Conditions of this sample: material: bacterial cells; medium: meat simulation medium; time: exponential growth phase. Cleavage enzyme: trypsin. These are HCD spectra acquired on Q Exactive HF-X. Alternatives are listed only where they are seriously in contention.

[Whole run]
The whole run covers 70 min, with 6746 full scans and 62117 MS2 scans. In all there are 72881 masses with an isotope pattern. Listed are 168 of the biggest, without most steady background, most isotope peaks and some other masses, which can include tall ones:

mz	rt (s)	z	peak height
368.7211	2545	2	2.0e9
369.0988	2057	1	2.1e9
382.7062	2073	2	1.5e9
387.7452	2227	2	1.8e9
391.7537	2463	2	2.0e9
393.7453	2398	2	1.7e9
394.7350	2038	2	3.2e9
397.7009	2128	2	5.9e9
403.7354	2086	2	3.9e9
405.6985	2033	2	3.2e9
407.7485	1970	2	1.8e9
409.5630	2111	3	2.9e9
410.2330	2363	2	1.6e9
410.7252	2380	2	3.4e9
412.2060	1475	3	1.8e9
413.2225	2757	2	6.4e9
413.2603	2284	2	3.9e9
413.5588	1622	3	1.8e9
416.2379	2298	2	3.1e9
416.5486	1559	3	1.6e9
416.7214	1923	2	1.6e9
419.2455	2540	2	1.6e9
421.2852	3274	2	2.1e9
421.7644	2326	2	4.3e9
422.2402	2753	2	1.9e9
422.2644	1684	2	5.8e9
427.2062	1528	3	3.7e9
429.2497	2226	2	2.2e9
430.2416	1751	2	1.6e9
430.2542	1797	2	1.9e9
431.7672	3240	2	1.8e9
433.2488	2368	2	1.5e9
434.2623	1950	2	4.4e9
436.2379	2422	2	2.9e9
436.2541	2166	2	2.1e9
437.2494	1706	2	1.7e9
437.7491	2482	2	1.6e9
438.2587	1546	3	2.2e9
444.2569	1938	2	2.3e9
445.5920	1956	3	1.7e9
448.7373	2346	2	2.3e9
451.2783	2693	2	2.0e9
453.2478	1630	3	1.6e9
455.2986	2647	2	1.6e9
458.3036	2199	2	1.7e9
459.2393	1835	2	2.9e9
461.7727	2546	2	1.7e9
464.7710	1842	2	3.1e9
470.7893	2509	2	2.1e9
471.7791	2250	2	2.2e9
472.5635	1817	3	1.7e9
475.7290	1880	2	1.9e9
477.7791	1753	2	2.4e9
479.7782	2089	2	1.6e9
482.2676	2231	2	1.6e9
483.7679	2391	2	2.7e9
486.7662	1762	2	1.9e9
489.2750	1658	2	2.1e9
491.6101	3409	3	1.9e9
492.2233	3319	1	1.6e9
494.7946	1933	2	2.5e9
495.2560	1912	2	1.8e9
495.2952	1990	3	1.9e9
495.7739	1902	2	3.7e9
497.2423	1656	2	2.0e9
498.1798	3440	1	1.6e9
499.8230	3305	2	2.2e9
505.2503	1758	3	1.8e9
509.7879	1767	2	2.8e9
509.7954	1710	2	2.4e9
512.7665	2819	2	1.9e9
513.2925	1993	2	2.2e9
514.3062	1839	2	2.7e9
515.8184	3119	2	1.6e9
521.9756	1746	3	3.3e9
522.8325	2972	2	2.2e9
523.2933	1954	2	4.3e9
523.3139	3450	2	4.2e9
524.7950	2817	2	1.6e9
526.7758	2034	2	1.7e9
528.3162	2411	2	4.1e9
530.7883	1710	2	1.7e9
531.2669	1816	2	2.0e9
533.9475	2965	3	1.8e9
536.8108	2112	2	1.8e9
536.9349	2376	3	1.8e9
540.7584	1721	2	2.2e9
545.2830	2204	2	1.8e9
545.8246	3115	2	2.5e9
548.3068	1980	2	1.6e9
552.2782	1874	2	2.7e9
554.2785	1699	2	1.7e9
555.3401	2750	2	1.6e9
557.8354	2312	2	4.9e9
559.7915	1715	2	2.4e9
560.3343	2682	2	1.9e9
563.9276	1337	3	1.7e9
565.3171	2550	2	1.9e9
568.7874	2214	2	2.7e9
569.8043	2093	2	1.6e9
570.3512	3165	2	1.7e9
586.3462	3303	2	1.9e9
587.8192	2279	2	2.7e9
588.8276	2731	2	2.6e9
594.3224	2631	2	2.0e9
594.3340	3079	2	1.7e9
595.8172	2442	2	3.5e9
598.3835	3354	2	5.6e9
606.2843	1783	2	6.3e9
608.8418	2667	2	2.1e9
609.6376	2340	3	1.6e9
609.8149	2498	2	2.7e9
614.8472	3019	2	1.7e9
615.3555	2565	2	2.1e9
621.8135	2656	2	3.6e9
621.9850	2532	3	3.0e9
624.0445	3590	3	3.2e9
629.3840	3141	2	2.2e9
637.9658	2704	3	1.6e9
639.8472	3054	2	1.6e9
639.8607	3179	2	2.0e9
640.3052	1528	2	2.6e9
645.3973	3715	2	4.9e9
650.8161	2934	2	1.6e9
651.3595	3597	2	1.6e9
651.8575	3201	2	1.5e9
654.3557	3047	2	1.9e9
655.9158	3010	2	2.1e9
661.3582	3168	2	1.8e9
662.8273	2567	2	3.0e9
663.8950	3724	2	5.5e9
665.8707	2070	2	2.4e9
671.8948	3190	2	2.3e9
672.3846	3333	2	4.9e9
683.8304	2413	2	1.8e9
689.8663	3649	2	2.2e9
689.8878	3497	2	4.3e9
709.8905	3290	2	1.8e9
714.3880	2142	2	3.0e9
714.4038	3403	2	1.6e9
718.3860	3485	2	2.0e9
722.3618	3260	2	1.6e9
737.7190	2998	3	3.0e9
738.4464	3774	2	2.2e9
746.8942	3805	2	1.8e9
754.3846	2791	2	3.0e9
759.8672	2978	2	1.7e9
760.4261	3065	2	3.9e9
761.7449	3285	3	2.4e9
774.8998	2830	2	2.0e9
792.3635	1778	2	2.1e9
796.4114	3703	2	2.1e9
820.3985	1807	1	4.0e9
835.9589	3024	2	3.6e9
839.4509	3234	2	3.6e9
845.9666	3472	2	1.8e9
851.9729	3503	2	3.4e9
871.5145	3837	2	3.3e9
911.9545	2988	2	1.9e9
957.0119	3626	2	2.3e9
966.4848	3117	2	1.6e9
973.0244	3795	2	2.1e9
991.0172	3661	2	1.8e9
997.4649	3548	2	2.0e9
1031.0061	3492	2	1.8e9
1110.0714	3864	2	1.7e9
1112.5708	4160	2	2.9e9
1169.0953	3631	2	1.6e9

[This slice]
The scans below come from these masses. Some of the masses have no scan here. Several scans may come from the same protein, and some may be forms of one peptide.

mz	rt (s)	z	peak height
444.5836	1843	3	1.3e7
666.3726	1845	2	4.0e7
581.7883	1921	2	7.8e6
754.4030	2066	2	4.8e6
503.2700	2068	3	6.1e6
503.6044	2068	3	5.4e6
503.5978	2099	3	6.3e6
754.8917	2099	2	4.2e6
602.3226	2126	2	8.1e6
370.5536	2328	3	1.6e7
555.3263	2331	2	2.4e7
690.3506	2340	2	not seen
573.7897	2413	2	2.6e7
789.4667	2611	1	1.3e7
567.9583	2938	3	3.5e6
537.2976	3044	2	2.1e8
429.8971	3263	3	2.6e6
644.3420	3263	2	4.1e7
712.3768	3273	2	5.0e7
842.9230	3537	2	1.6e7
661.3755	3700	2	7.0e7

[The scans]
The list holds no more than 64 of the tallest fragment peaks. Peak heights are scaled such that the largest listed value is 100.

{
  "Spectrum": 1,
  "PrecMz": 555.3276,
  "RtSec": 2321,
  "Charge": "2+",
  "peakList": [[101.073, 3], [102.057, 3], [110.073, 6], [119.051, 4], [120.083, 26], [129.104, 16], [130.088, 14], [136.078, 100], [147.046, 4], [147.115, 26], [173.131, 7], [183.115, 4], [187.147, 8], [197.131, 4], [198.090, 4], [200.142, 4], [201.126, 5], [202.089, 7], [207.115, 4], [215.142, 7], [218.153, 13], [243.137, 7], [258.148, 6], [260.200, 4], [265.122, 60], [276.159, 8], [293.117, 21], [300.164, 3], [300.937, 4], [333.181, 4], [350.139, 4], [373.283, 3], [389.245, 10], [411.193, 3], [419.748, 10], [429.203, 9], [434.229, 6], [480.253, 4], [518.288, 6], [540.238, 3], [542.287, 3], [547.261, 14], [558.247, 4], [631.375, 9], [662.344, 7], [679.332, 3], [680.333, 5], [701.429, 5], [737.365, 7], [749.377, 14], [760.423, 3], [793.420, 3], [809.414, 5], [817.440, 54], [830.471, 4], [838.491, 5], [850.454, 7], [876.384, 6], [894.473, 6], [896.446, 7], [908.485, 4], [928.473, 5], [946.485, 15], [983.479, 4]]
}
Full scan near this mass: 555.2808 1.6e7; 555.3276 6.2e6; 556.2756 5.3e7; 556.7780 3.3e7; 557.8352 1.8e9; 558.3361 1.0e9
Putative peptide: ASLHNVDLIK 0.99
From: DNA ligase (ligA, A0A7Z8D0D8)
Assigned peaks: 110.073 [imm(H)]; 129.104 [y1-H2O+]; 130.088 [y1-NH3+]; 147.115 [y1+]; 260.200 [y2+]; 373.283 [y3+]; 419.748 [y7++]; 701.429 [y6+]; 737.365 [b7+]; 838.491 [y7+]; 850.454 [b8+]
Probable second peptide in the scan: YEGELEIEK, charge 2, m/z 555.28; its peaks: 276.159 [y2+]; 293.117 [b2+]; 350.139 [b3+]; 389.245 [y3+]; 518.288 [y4+]; 631.375 [y5+]; 760.423 [y6+]; 817.440 [y7+]; 946.485 [y8+]

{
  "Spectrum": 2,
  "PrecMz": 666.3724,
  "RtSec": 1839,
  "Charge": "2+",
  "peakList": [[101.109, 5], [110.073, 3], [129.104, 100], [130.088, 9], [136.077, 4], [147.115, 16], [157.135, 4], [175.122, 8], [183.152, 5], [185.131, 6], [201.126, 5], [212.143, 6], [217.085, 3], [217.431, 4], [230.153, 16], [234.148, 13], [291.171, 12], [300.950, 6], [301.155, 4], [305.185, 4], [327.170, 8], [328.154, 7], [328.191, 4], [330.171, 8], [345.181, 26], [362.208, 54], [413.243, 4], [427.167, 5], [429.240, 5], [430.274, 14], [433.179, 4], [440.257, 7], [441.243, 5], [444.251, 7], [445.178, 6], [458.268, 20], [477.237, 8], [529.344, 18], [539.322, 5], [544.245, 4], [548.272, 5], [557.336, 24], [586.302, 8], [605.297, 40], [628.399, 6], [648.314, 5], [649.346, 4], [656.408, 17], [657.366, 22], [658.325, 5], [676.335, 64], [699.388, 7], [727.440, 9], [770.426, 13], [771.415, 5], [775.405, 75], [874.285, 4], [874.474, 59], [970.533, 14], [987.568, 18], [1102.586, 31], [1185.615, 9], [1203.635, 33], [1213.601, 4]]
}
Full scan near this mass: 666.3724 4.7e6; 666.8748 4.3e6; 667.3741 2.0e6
Putative peptide: KTDIVVAGADAGSK 0.99
From: DNA ligase (ligA, A0A7Z8D0D8)
Assigned peaks: 101.109 [a1+]; 129.104 [y1-H2O+]; 130.088 [y1-NH3+]; 147.115 [y1+]; 212.143 [b2-H2O+]; 217.085 [internal TD]; 230.153 [b2+]; 234.148 [y2+]; 291.171 [y3+]; 327.170 [b3-H2O+]; 328.154 [b3-NH3+]; 328.191 [internal DIV]; 330.171 [internal TDI]; 345.181 [b3+]; 362.208 [y4+]; 429.240 [internal TDIV]; 430.274 [a4+]; 440.257 [b4-H2O+]; 441.243 [b4-NH3+]; 458.268 [b4+]; 477.237 [y5+]; 529.344 [a5+]; 539.322 [b5-H2O+]; 548.272 [y6+]; 557.336 [b5+]; 605.297 [y7+]; 656.408 [b6+]; 657.366 [p-H2O++]; 658.325 [y8-H2O+]; 676.335 [y8+]; 727.440 [b7+]; 775.405 [y9+]; 874.474 [y10+]; 970.533 [b10+]; 987.568 [y11+]; 1102.586 [y12+]; 1203.635 [y13+]

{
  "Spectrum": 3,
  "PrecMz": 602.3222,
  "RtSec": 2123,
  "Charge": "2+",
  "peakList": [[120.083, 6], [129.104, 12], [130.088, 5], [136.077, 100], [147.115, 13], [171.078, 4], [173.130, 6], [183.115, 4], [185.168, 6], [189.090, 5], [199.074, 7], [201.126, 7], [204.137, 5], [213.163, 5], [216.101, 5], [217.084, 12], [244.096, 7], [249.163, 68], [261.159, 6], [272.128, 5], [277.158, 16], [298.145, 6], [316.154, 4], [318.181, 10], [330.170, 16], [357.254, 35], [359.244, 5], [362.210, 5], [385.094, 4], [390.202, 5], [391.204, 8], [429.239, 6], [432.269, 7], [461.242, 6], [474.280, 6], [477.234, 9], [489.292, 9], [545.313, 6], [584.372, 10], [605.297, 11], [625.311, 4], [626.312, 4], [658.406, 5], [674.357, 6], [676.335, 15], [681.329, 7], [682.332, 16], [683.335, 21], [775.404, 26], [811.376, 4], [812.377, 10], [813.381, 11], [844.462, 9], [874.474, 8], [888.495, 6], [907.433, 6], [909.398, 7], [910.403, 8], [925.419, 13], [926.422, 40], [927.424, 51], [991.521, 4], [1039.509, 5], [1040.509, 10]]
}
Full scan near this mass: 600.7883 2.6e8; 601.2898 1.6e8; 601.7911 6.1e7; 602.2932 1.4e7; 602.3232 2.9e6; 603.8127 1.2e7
Compared with scan 2, this peptide measures about 128.10 Da lighter. Recurring here: scan 2's y1+, y4+, y5+, y7+, y8+, y9+ and y10+. Moved by the same mass: that scan's b3+ to 217.084 (b2+ here), b4+ to 330.170 (b3+ here), b5+ to 429.239 (b4+ here).
Putative peptide: TDIVVAGADAGSK 0.99
From: DNA ligase (ligA, A0A7Z8D0D8)
Assigned peaks: 129.104 [y1-H2O+]; 130.088 [y1-NH3+]; 147.115 [y1+]; 189.090 [a2+]; 199.074 [b2-H2O+]; 217.084 [b2+]; 330.170 [b3+]; 362.210 [y4+]; 429.239 [b4+]; 477.234 [y5+]; 605.297 [y7+]; 676.335 [y8+]; 775.404 [y9+]; 874.474 [y10+]; 1039.509 [b12-H2O+]
Probable second peptide in the scan: YLNEGFSGGEK, charge 2, m/z 600.79; its peaks: 277.158 [b2+]; 390.202 [y4+]; 391.204 [b3+]; 681.329 [y7+]; 811.376 [b7+]; 925.419 [b9+]

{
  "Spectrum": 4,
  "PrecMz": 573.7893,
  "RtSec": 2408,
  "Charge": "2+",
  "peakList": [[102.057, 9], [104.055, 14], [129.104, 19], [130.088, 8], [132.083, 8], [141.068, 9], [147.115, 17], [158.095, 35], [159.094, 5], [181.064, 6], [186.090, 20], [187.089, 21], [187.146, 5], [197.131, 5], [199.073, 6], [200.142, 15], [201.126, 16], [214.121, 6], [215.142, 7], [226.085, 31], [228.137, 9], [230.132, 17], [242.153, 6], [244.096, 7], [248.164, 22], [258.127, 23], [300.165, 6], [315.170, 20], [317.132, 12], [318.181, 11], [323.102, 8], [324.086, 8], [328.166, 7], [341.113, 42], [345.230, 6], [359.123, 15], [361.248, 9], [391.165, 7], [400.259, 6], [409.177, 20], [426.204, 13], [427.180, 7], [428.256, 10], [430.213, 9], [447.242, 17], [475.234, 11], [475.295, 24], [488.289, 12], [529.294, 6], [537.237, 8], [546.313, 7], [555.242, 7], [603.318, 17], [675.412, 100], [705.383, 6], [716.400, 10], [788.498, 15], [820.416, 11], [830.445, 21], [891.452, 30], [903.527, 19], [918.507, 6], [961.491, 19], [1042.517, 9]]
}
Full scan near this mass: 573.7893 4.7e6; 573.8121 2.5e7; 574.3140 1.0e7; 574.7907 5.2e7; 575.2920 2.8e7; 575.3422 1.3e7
Putative peptide: NAMNIDGLGNK 0.99
From: DNA ligase (ligA, A0A7Z8D0D8)
Assigned peaks: 104.055 [imm(M)]; 129.104 [y1-H2O+]; 130.088 [y1-NH3+]; 147.115 [y1+]; 158.095 [a2+]; 186.090 [b2+]; 228.137 [internal GLG]; 317.132 [b3+]; 318.181 [y3+]; 488.289 [y5+]; 603.318 [y6+]; 716.400 [y7+]; 830.445 [y8+]; 961.491 [y9+]

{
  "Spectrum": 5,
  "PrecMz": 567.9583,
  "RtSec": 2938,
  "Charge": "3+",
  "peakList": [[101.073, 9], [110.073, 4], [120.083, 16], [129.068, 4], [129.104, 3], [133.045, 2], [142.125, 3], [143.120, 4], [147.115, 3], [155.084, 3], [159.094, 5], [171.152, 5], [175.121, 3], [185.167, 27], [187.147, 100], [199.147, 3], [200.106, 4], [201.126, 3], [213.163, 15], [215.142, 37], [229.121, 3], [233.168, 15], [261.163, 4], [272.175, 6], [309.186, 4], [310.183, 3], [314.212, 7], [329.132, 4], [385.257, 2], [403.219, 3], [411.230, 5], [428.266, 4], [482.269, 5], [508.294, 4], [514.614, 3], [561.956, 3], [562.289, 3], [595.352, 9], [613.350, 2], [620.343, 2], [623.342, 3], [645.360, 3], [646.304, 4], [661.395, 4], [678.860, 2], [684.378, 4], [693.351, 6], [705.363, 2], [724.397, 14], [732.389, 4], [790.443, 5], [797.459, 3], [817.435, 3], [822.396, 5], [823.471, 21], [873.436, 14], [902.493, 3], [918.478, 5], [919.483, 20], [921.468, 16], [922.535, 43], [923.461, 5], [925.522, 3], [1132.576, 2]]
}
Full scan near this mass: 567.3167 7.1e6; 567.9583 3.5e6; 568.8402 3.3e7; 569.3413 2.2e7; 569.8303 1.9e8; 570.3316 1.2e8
Putative peptide: C[Carbamidomethyl]PAQITEGLSHFVSR 0.90
From: DNA ligase (ligA, A0A7Z8D0D8)
Assigned peaks: 101.073 [imm(Q)]; 110.073 [imm(H)]; 120.083 [imm(F)]; 133.045 [a1+]; 175.121 [y1+]; 329.132 [b3+]; 508.294 [y4+]; 514.614 [y14+++]; 561.956 [p-H2O+++]; 562.289 [p-H2O+++ iso1]; 623.342 [y11++]; 645.360 [y5+]; 678.860 [y12-NH3++]; 732.389 [y6+]; 902.493 [y8+]
Probable second peptide in the scan: TIVVEIATYK, charge 2, m/z 568.84; its peaks: 147.115 [y1+]; 215.142 [b2+]; 314.212 [b3+]; 411.230 [y3+]; 482.269 [y4+]; 595.352 [y5+]; 724.397 [y6+]; 823.471 [y7+]; 922.535 [y8+]

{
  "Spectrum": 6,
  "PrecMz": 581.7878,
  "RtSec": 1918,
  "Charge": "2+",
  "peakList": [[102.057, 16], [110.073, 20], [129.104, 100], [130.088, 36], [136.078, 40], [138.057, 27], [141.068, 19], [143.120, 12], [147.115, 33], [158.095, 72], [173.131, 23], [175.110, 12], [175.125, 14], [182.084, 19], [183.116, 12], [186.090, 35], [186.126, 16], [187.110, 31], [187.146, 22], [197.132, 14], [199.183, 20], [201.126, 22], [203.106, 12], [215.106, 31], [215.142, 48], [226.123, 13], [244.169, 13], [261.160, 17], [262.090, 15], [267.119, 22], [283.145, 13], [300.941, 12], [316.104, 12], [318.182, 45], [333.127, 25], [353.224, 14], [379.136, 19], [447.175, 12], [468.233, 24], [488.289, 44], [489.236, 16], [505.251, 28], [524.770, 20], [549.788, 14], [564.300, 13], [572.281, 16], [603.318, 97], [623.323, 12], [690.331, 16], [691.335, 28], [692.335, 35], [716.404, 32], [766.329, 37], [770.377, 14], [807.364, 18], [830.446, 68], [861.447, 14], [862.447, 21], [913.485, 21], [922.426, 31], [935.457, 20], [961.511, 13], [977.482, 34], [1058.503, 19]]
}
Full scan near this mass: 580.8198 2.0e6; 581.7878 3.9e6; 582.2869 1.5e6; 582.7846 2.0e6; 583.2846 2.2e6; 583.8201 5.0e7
Relative to scan 4, this peptide measures about 16.00 Da heavier. The peaks in common include that scan's b2+, y1+, y3+, y5+, y6+, y7+ and y8+. Shifted by that mass: that scan's b3+ to 333.127, y9+ to 977.482.
Putative peptide: NAM[Oxidation]NIDGLGNK 0.99
From: DNA ligase (ligA, A0A7Z8D0D8)
Assigned peaks: 129.104 [y1-H2O+]; 130.088 [y1-NH3+]; 147.115 [y1+]; 158.095 [a2+]; 186.090 [b2+]; 261.160 [y2+]; 316.104 [b3-NH3+]; 318.182 [y3+]; 333.127 [b3+]; 447.175 [b4+]; 488.289 [y5+]; 524.770 [y10++]; 549.788 [p-CH4SO++]; 603.318 [y6+]; 716.404 [y7+]; 830.446 [y8+]; 913.485 [y9-CH4SO+]; 977.482 [y9+]

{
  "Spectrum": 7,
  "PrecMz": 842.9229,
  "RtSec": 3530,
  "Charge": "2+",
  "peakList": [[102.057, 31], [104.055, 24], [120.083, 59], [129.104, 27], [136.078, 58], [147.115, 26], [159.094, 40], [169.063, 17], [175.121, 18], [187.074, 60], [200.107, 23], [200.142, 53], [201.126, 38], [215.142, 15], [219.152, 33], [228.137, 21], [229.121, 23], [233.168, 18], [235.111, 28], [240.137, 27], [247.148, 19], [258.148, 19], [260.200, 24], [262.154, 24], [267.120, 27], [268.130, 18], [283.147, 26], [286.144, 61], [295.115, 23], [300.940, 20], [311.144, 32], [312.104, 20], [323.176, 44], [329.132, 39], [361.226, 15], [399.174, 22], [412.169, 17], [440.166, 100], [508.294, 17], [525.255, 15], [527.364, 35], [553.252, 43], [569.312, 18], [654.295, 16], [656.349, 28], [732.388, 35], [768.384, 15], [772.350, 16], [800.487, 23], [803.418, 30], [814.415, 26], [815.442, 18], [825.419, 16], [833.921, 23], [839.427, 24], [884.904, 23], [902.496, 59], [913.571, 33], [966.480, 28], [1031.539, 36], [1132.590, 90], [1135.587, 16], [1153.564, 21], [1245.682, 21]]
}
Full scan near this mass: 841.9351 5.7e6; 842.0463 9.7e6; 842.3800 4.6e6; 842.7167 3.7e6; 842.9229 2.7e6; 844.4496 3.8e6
Against scan 5, the neutral mass is about 17.02 Da lighter. Shared peaks include scan 5's y1+, y4+, y6+ and y8+. Moved by the same mass: scan 5's b3+ to 312.104.
Putative peptide: C[Pyro-carbamidomethyl]PAQITEGLSHFVSR 0.70
From: DNA ligase (ligA, A0A7Z8D0D8), if the peptide is right
Assigned peaks: 102.057 [imm(E)]; 120.083 [imm(F)]; 175.121 [y1+]; 240.137 [internal GLS-H2O]; 258.148 [internal GLS]; 262.154 [y2+]; 312.104 [b3+]; 361.226 [y3+]; 412.169 [a4+]; 440.166 [b4+]; 508.294 [y4+]; 525.255 [a5+]; 553.252 [b5+]; 654.295 [b6+]; 732.388 [y6+]; 833.921 [p-H2O++]; 902.496 [y8+]; 1031.539 [y9+]; 1132.590 [y10+]; 1245.682 [y11+]

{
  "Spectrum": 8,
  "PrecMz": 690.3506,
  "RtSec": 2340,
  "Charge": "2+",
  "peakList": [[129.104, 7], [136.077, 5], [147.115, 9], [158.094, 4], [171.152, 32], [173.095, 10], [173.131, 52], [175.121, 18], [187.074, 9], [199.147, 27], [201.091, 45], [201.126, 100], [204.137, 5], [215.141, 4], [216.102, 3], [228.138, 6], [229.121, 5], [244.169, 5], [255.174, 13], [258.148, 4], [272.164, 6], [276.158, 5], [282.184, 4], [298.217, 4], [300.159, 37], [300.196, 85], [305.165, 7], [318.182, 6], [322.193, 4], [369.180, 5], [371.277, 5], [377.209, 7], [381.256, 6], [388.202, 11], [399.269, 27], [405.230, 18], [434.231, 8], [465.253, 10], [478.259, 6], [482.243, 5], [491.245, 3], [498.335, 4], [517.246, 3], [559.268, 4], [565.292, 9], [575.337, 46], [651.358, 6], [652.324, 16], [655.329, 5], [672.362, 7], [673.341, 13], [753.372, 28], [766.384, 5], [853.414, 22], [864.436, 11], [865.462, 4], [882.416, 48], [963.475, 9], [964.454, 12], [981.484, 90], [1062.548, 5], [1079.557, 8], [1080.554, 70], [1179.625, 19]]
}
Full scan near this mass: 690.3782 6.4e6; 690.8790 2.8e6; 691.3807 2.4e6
Putative peptide: AEVVQSDSVFNGK 0.99
From: DNA ligase (ligA, A0A7Z8D0D8)
Assigned peaks: 129.104 [y1-H2O+]; 147.115 [y1+]; 173.095 [a2+]; 201.091 [b2+]; 204.137 [y2+]; 272.164 [a3+]; 300.159 [b3+]; 318.182 [y3+]; 465.253 [y4+]; 491.245 [y9++]; 651.358 [y6+]; 766.384 [y7+]; 853.414 [y8+]; 963.475 [y9-H2O+]; 964.454 [y9-NH3+]; 981.484 [y9+]; 1080.554 [y10+]; 1179.625 [y11+]
Probable second peptide in the scan: SLVVVETSSTTEK, charge 2, m/z 690.38; its peaks: 201.126 [b2+]; 276.158 [y2+]; 300.196 [b3+]; 377.209 [y3+]; 478.259 [y4+]; 498.335 [b5+]; 565.292 [y5+]; 652.324 [y6+]; 753.372 [y7+]; 882.416 [y8+]

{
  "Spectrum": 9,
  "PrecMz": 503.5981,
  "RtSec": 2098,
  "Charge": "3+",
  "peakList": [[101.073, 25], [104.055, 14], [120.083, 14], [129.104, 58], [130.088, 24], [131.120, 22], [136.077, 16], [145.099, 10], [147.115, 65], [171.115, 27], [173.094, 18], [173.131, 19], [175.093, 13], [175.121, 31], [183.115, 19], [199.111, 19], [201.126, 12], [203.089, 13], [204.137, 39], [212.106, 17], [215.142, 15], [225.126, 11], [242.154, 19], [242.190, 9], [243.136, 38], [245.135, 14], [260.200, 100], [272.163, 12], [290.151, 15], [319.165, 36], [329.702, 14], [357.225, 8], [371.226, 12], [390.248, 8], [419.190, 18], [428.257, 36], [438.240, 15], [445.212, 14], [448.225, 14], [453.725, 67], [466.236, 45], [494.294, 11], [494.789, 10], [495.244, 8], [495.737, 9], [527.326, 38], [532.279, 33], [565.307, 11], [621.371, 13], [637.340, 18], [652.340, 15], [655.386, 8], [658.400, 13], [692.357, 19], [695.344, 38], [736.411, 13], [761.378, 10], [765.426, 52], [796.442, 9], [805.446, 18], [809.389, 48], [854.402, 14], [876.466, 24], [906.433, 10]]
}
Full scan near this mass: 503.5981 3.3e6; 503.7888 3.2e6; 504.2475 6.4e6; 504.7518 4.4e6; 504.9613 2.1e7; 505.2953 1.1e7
Putative peptide: KAEVVQSDSVFN[Deamidated]GK 0.99
From: DNA ligase (ligA, A0A7Z8D0D8)
Assigned peaks: 101.073 [imm(Q)]; 120.083 [imm(F)]; 129.104 [y1-H2O+]; 130.088 [y1-NH3+]; 147.115 [y1+]; 183.115 [b2-NH3+]; 204.137 [y2+]; 319.165 [y3+]; 419.190 [y8-NH3++]; 428.257 [b4+]; 448.225 [y4-H2O+]; 466.236 [y4+]; 527.326 [b5+]; 565.307 [y5+]; 652.340 [y6+]; 655.386 [b6+]; 854.402 [y8+]

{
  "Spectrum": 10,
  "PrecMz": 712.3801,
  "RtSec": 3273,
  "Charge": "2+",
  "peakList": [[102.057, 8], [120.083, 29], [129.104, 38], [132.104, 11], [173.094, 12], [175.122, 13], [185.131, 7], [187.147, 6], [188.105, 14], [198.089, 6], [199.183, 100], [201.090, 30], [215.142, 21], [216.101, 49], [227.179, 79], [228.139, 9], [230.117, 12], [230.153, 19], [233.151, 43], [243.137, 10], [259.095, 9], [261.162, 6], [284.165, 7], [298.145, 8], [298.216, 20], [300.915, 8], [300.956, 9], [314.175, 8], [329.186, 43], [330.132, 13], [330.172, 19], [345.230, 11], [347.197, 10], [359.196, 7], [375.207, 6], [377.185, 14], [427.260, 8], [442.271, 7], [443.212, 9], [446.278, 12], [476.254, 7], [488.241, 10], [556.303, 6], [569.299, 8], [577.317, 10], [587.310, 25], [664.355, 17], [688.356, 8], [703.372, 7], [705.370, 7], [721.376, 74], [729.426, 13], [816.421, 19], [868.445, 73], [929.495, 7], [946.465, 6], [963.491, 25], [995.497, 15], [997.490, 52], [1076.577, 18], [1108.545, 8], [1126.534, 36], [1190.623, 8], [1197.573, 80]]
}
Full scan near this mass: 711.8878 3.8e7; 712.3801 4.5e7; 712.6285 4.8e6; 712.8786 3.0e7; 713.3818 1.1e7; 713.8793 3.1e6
Putative peptide: LLAEEFGSMTGIR 0.90
From: DNA ligase (ligA, A0A7Z8D0D8)
Assigned peaks: 102.057 [imm(E)]; 120.083 [imm(F)]; 173.094 [internal AE-CO]; 175.122 [y1+]; 185.131 [internal LA]; 199.183 [a2+]; 201.090 [internal AE]; 227.179 [b2+]; 259.095 [internal EE]; 298.216 [b3+]; 314.175 [internal LAE]; 330.132 [internal AEE]; 345.230 [y3+]; 427.260 [b4+]; 446.278 [y4+]; 556.303 [b5+]; 577.317 [y5+]; 664.355 [y6+]; 703.372 [b6+]; 721.376 [y7+]; 868.445 [y8+]; 997.490 [y9+]; 1126.534 [y10+]; 1197.573 [y11+]

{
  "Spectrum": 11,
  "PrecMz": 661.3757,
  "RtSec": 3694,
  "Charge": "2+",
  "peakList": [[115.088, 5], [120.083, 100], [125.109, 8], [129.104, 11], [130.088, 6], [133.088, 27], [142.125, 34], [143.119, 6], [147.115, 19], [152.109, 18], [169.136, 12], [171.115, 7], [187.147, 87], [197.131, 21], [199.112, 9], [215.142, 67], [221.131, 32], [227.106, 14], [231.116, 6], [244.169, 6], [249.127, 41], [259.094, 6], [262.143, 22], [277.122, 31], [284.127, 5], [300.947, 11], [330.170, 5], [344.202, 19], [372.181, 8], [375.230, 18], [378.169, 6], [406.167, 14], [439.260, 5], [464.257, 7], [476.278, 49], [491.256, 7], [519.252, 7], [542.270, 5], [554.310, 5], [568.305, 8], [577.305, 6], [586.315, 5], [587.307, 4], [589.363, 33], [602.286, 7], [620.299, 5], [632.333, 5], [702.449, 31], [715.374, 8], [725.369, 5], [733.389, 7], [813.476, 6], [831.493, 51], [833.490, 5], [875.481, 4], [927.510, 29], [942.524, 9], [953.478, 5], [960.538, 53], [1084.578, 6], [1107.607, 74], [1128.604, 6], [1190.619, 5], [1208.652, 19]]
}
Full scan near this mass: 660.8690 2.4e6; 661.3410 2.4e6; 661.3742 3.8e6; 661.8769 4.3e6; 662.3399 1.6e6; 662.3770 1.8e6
Putative peptide: LTFEELLTLDK 0.99
From: DNA ligase (ligA, A0A7Z8D0D8)
Assigned peaks: 120.083 [imm(F)]; 129.104 [y1-H2O+]; 130.088 [y1-NH3+]; 147.115 [y1+]; 187.147 [a2+]; 197.131 [b2-H2O+]; 215.142 [b2+]; 221.131 [internal TF-CO]; 231.116 [internal TF-H2O]; 249.127 [internal TF]; 259.094 [internal EE]; 262.143 [y2+]; 277.122 [internal FE]; 330.170 [internal TLD]; 344.202 [b3-H2O+]; 372.181 [internal EEL]; 375.230 [y3+]; 378.169 [internal TFE]; 406.167 [internal FEE]; 476.278 [y4+]; 491.256 [b4+]; 519.252 [internal FEEL]; 554.310 [y9++]; 589.363 [y5+]; 602.286 [b5-H2O+]; 620.299 [b5+]; 702.449 [y6+]; 715.374 [b6-H2O+]; 733.389 [b6+]; 813.476 [y7-H2O+]; 831.493 [y7+]; 942.524 [y8-H2O+]; 960.538 [y8+]; 1107.607 [y9+]; 1208.652 [y10+]

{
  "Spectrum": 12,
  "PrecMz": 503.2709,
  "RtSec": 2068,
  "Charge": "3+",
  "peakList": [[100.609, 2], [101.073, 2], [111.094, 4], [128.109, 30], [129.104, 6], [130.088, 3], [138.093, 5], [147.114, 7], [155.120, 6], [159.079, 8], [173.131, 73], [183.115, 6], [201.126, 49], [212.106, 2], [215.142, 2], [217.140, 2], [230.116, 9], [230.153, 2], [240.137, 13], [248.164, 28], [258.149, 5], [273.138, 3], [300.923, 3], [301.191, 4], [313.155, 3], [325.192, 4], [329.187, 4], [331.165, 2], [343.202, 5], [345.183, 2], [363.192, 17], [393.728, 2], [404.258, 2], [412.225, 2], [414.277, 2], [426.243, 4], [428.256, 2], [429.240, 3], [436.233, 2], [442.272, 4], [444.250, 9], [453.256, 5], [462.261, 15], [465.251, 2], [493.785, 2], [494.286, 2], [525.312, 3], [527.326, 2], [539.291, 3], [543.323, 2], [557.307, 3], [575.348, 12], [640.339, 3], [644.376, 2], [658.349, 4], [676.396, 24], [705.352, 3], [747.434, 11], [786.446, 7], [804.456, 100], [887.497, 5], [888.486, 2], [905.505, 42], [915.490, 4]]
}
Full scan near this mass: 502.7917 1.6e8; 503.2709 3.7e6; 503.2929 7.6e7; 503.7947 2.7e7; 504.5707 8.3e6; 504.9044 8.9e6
Relative to scan 9, the neutral mass is about 0.98 Da lighter. Recurring here: that scan's b4+, b5+ and y1+. Moved by the same mass: that scan's y4+ to 465.251.
Putative peptide: KAEVVQSDSVFNGK 0.90
From: DNA ligase (ligA, A0A7Z8D0D8)
Assigned peaks: 101.073 [imm(Q)]; 129.104 [y1-H2O+]; 130.088 [y1-NH3+]; 147.114 [y1+]; 183.115 [b2-NH3+]; 301.191 [a3+]; 329.187 [b3+]; 428.256 [b4+]; 465.251 [y4+]; 527.326 [b5+]
Probable second peptide in the scan: VTGATLVDTK, charge 2, m/z 502.79; its peaks: 201.126 [b2+]; 248.164 [y2+]; 258.149 [b3+]; 363.192 [y3+]; 462.261 [y4+]; 543.323 [b6+]; 575.348 [y5+]; 676.396 [y6+]; 747.434 [y7+]; 804.456 [y8+]; 905.505 [y9+]

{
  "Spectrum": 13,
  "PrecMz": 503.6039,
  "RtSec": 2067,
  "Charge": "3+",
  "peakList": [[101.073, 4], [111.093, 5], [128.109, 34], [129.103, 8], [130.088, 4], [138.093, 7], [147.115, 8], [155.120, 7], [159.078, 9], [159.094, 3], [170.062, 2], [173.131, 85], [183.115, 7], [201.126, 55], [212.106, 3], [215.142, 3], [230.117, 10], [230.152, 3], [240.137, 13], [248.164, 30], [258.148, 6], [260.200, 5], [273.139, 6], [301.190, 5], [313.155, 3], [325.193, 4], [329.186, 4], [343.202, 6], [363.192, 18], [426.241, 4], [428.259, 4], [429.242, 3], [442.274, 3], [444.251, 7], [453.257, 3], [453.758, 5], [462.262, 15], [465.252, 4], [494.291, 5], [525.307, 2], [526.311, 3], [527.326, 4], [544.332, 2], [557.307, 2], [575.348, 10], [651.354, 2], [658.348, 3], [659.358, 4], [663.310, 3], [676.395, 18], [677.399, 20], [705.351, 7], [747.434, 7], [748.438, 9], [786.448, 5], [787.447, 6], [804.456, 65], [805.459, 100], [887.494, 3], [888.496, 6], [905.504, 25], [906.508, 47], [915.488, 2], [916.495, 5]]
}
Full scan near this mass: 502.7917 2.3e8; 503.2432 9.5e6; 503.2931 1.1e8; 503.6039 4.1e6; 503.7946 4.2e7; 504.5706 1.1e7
Putative peptide: KAEVVQSDSVFNGK with an M+1 precursor 0.60
From: DNA ligase (ligA, A0A7Z8D0D8), if the peptide is right
Assigned peaks: 101.073 [imm(Q)]; 129.103 [y1-H2O+]; 130.088 [y1-NH3+]; 147.115 [y1+]; 183.115 [b2-NH3+]; 301.190 [a3+]; 329.186 [b3+]; 428.259 [b4+]; 465.252 [y4+]; 527.326 [b5+]; 651.354 [y6+]

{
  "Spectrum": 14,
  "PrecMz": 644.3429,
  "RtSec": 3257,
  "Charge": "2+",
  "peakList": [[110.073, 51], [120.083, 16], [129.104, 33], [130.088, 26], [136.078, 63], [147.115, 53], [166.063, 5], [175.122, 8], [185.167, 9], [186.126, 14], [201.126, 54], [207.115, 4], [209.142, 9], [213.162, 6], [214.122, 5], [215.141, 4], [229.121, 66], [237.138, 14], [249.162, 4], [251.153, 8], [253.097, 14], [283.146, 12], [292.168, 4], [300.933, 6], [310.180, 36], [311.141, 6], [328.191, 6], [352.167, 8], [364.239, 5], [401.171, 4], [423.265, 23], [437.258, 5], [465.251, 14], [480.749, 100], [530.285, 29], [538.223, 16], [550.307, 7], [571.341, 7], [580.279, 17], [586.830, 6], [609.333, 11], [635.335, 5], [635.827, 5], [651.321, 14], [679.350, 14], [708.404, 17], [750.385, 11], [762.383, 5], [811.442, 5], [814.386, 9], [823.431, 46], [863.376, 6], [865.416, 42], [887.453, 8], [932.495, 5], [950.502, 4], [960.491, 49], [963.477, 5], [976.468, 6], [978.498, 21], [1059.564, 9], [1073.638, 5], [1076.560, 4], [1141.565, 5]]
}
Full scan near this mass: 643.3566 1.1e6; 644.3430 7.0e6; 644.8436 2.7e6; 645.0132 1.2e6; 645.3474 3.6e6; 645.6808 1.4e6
Putative peptide: DLVHDVADLYK 0.99
From: DNA ligase (ligA, A0A7Z8D0D8)
Assigned peaks: 110.073 [imm(H)]; 129.104 [y1-H2O+]; 130.088 [y1-NH3+]; 136.078 [imm(Y)]; 147.115 [y1+]; 185.167 [internal LV-CO]; 201.126 [a2+]; 209.142 [internal VH-CO]; 213.162 [internal LV]; 229.121 [b2+]; 237.138 [internal VH]; 253.097 [internal HD]; 292.168 [y2-H2O+]; 310.180 [y2+]; 328.191 [b3+]; 352.167 [internal VHD]; 401.171 [internal DVAD]; 423.265 [y3+]; 437.258 [a4+]; 465.251 [b4+]; 480.749 [y8++]; 530.285 [y9++]; 580.279 [b5+]; 586.830 [y10++]; 609.333 [y5+]; 635.335 [p-H2O++]; 635.827 [p-NH3++]; 679.350 [b6+]; 708.404 [y6+]; 750.385 [b7+]; 823.431 [y7+]; 865.416 [b8+]; 950.502 [a9+]; 960.491 [y8+]; 978.498 [b9+]; 1059.564 [y9+]; 1141.565 [b10+]

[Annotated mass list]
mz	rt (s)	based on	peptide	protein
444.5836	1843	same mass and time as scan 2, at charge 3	KTDIVVAGADAGSK	ligA
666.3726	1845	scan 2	KTDIVVAGADAGSK	ligA
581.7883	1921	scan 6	NAM[Oxidation]NIDGLGNK	ligA
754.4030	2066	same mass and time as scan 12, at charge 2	KAEVVQSDSVFNGK	ligA
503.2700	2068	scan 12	KAEVVQSDSVFNGK	ligA
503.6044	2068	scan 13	KAEVVQSDSVFNGK with an M+1 precursor (uncertain)	ligA, if the peptide is right
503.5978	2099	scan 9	KAEVVQSDSVFN[Deamidated]GK	ligA
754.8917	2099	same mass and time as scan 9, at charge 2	KAEVVQSDSVFN[Deamidated]GK	ligA
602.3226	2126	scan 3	TDIVVAGADAGSK	ligA
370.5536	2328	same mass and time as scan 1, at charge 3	ASLHNVDLIK	ligA
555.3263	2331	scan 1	ASLHNVDLIK	ligA
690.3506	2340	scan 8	AEVVQSDSVFNGK	ligA
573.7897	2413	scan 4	NAMNIDGLGNK	ligA
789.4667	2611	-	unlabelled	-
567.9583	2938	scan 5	C[Carbamidomethyl]PAQITEGLSHFVSR	ligA
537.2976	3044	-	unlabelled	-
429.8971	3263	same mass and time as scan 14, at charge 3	DLVHDVADLYK	ligA
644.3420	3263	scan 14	DLVHDVADLYK	ligA
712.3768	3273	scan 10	LLAEEFGSMTGIR	ligA
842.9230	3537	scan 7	C[Pyro-carbamidomethyl]PAQITEGLSHFVSR (uncertain)	ligA, if the peptide is right
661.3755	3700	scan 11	LTFEELLTLDK	ligA

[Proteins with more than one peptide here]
- Scans 1, 2, 3, 4, 5, 6, 8, 9, 10, 11, 12 and 14: 10 peptides of DNA ligase (ligA, A0A7Z8D0D8). These scans cover residues 356-365, 431-456, 465-486, 526-538, 589-602 and 636-649 of its 674 residues. Scans 7 and 13 may belong here too.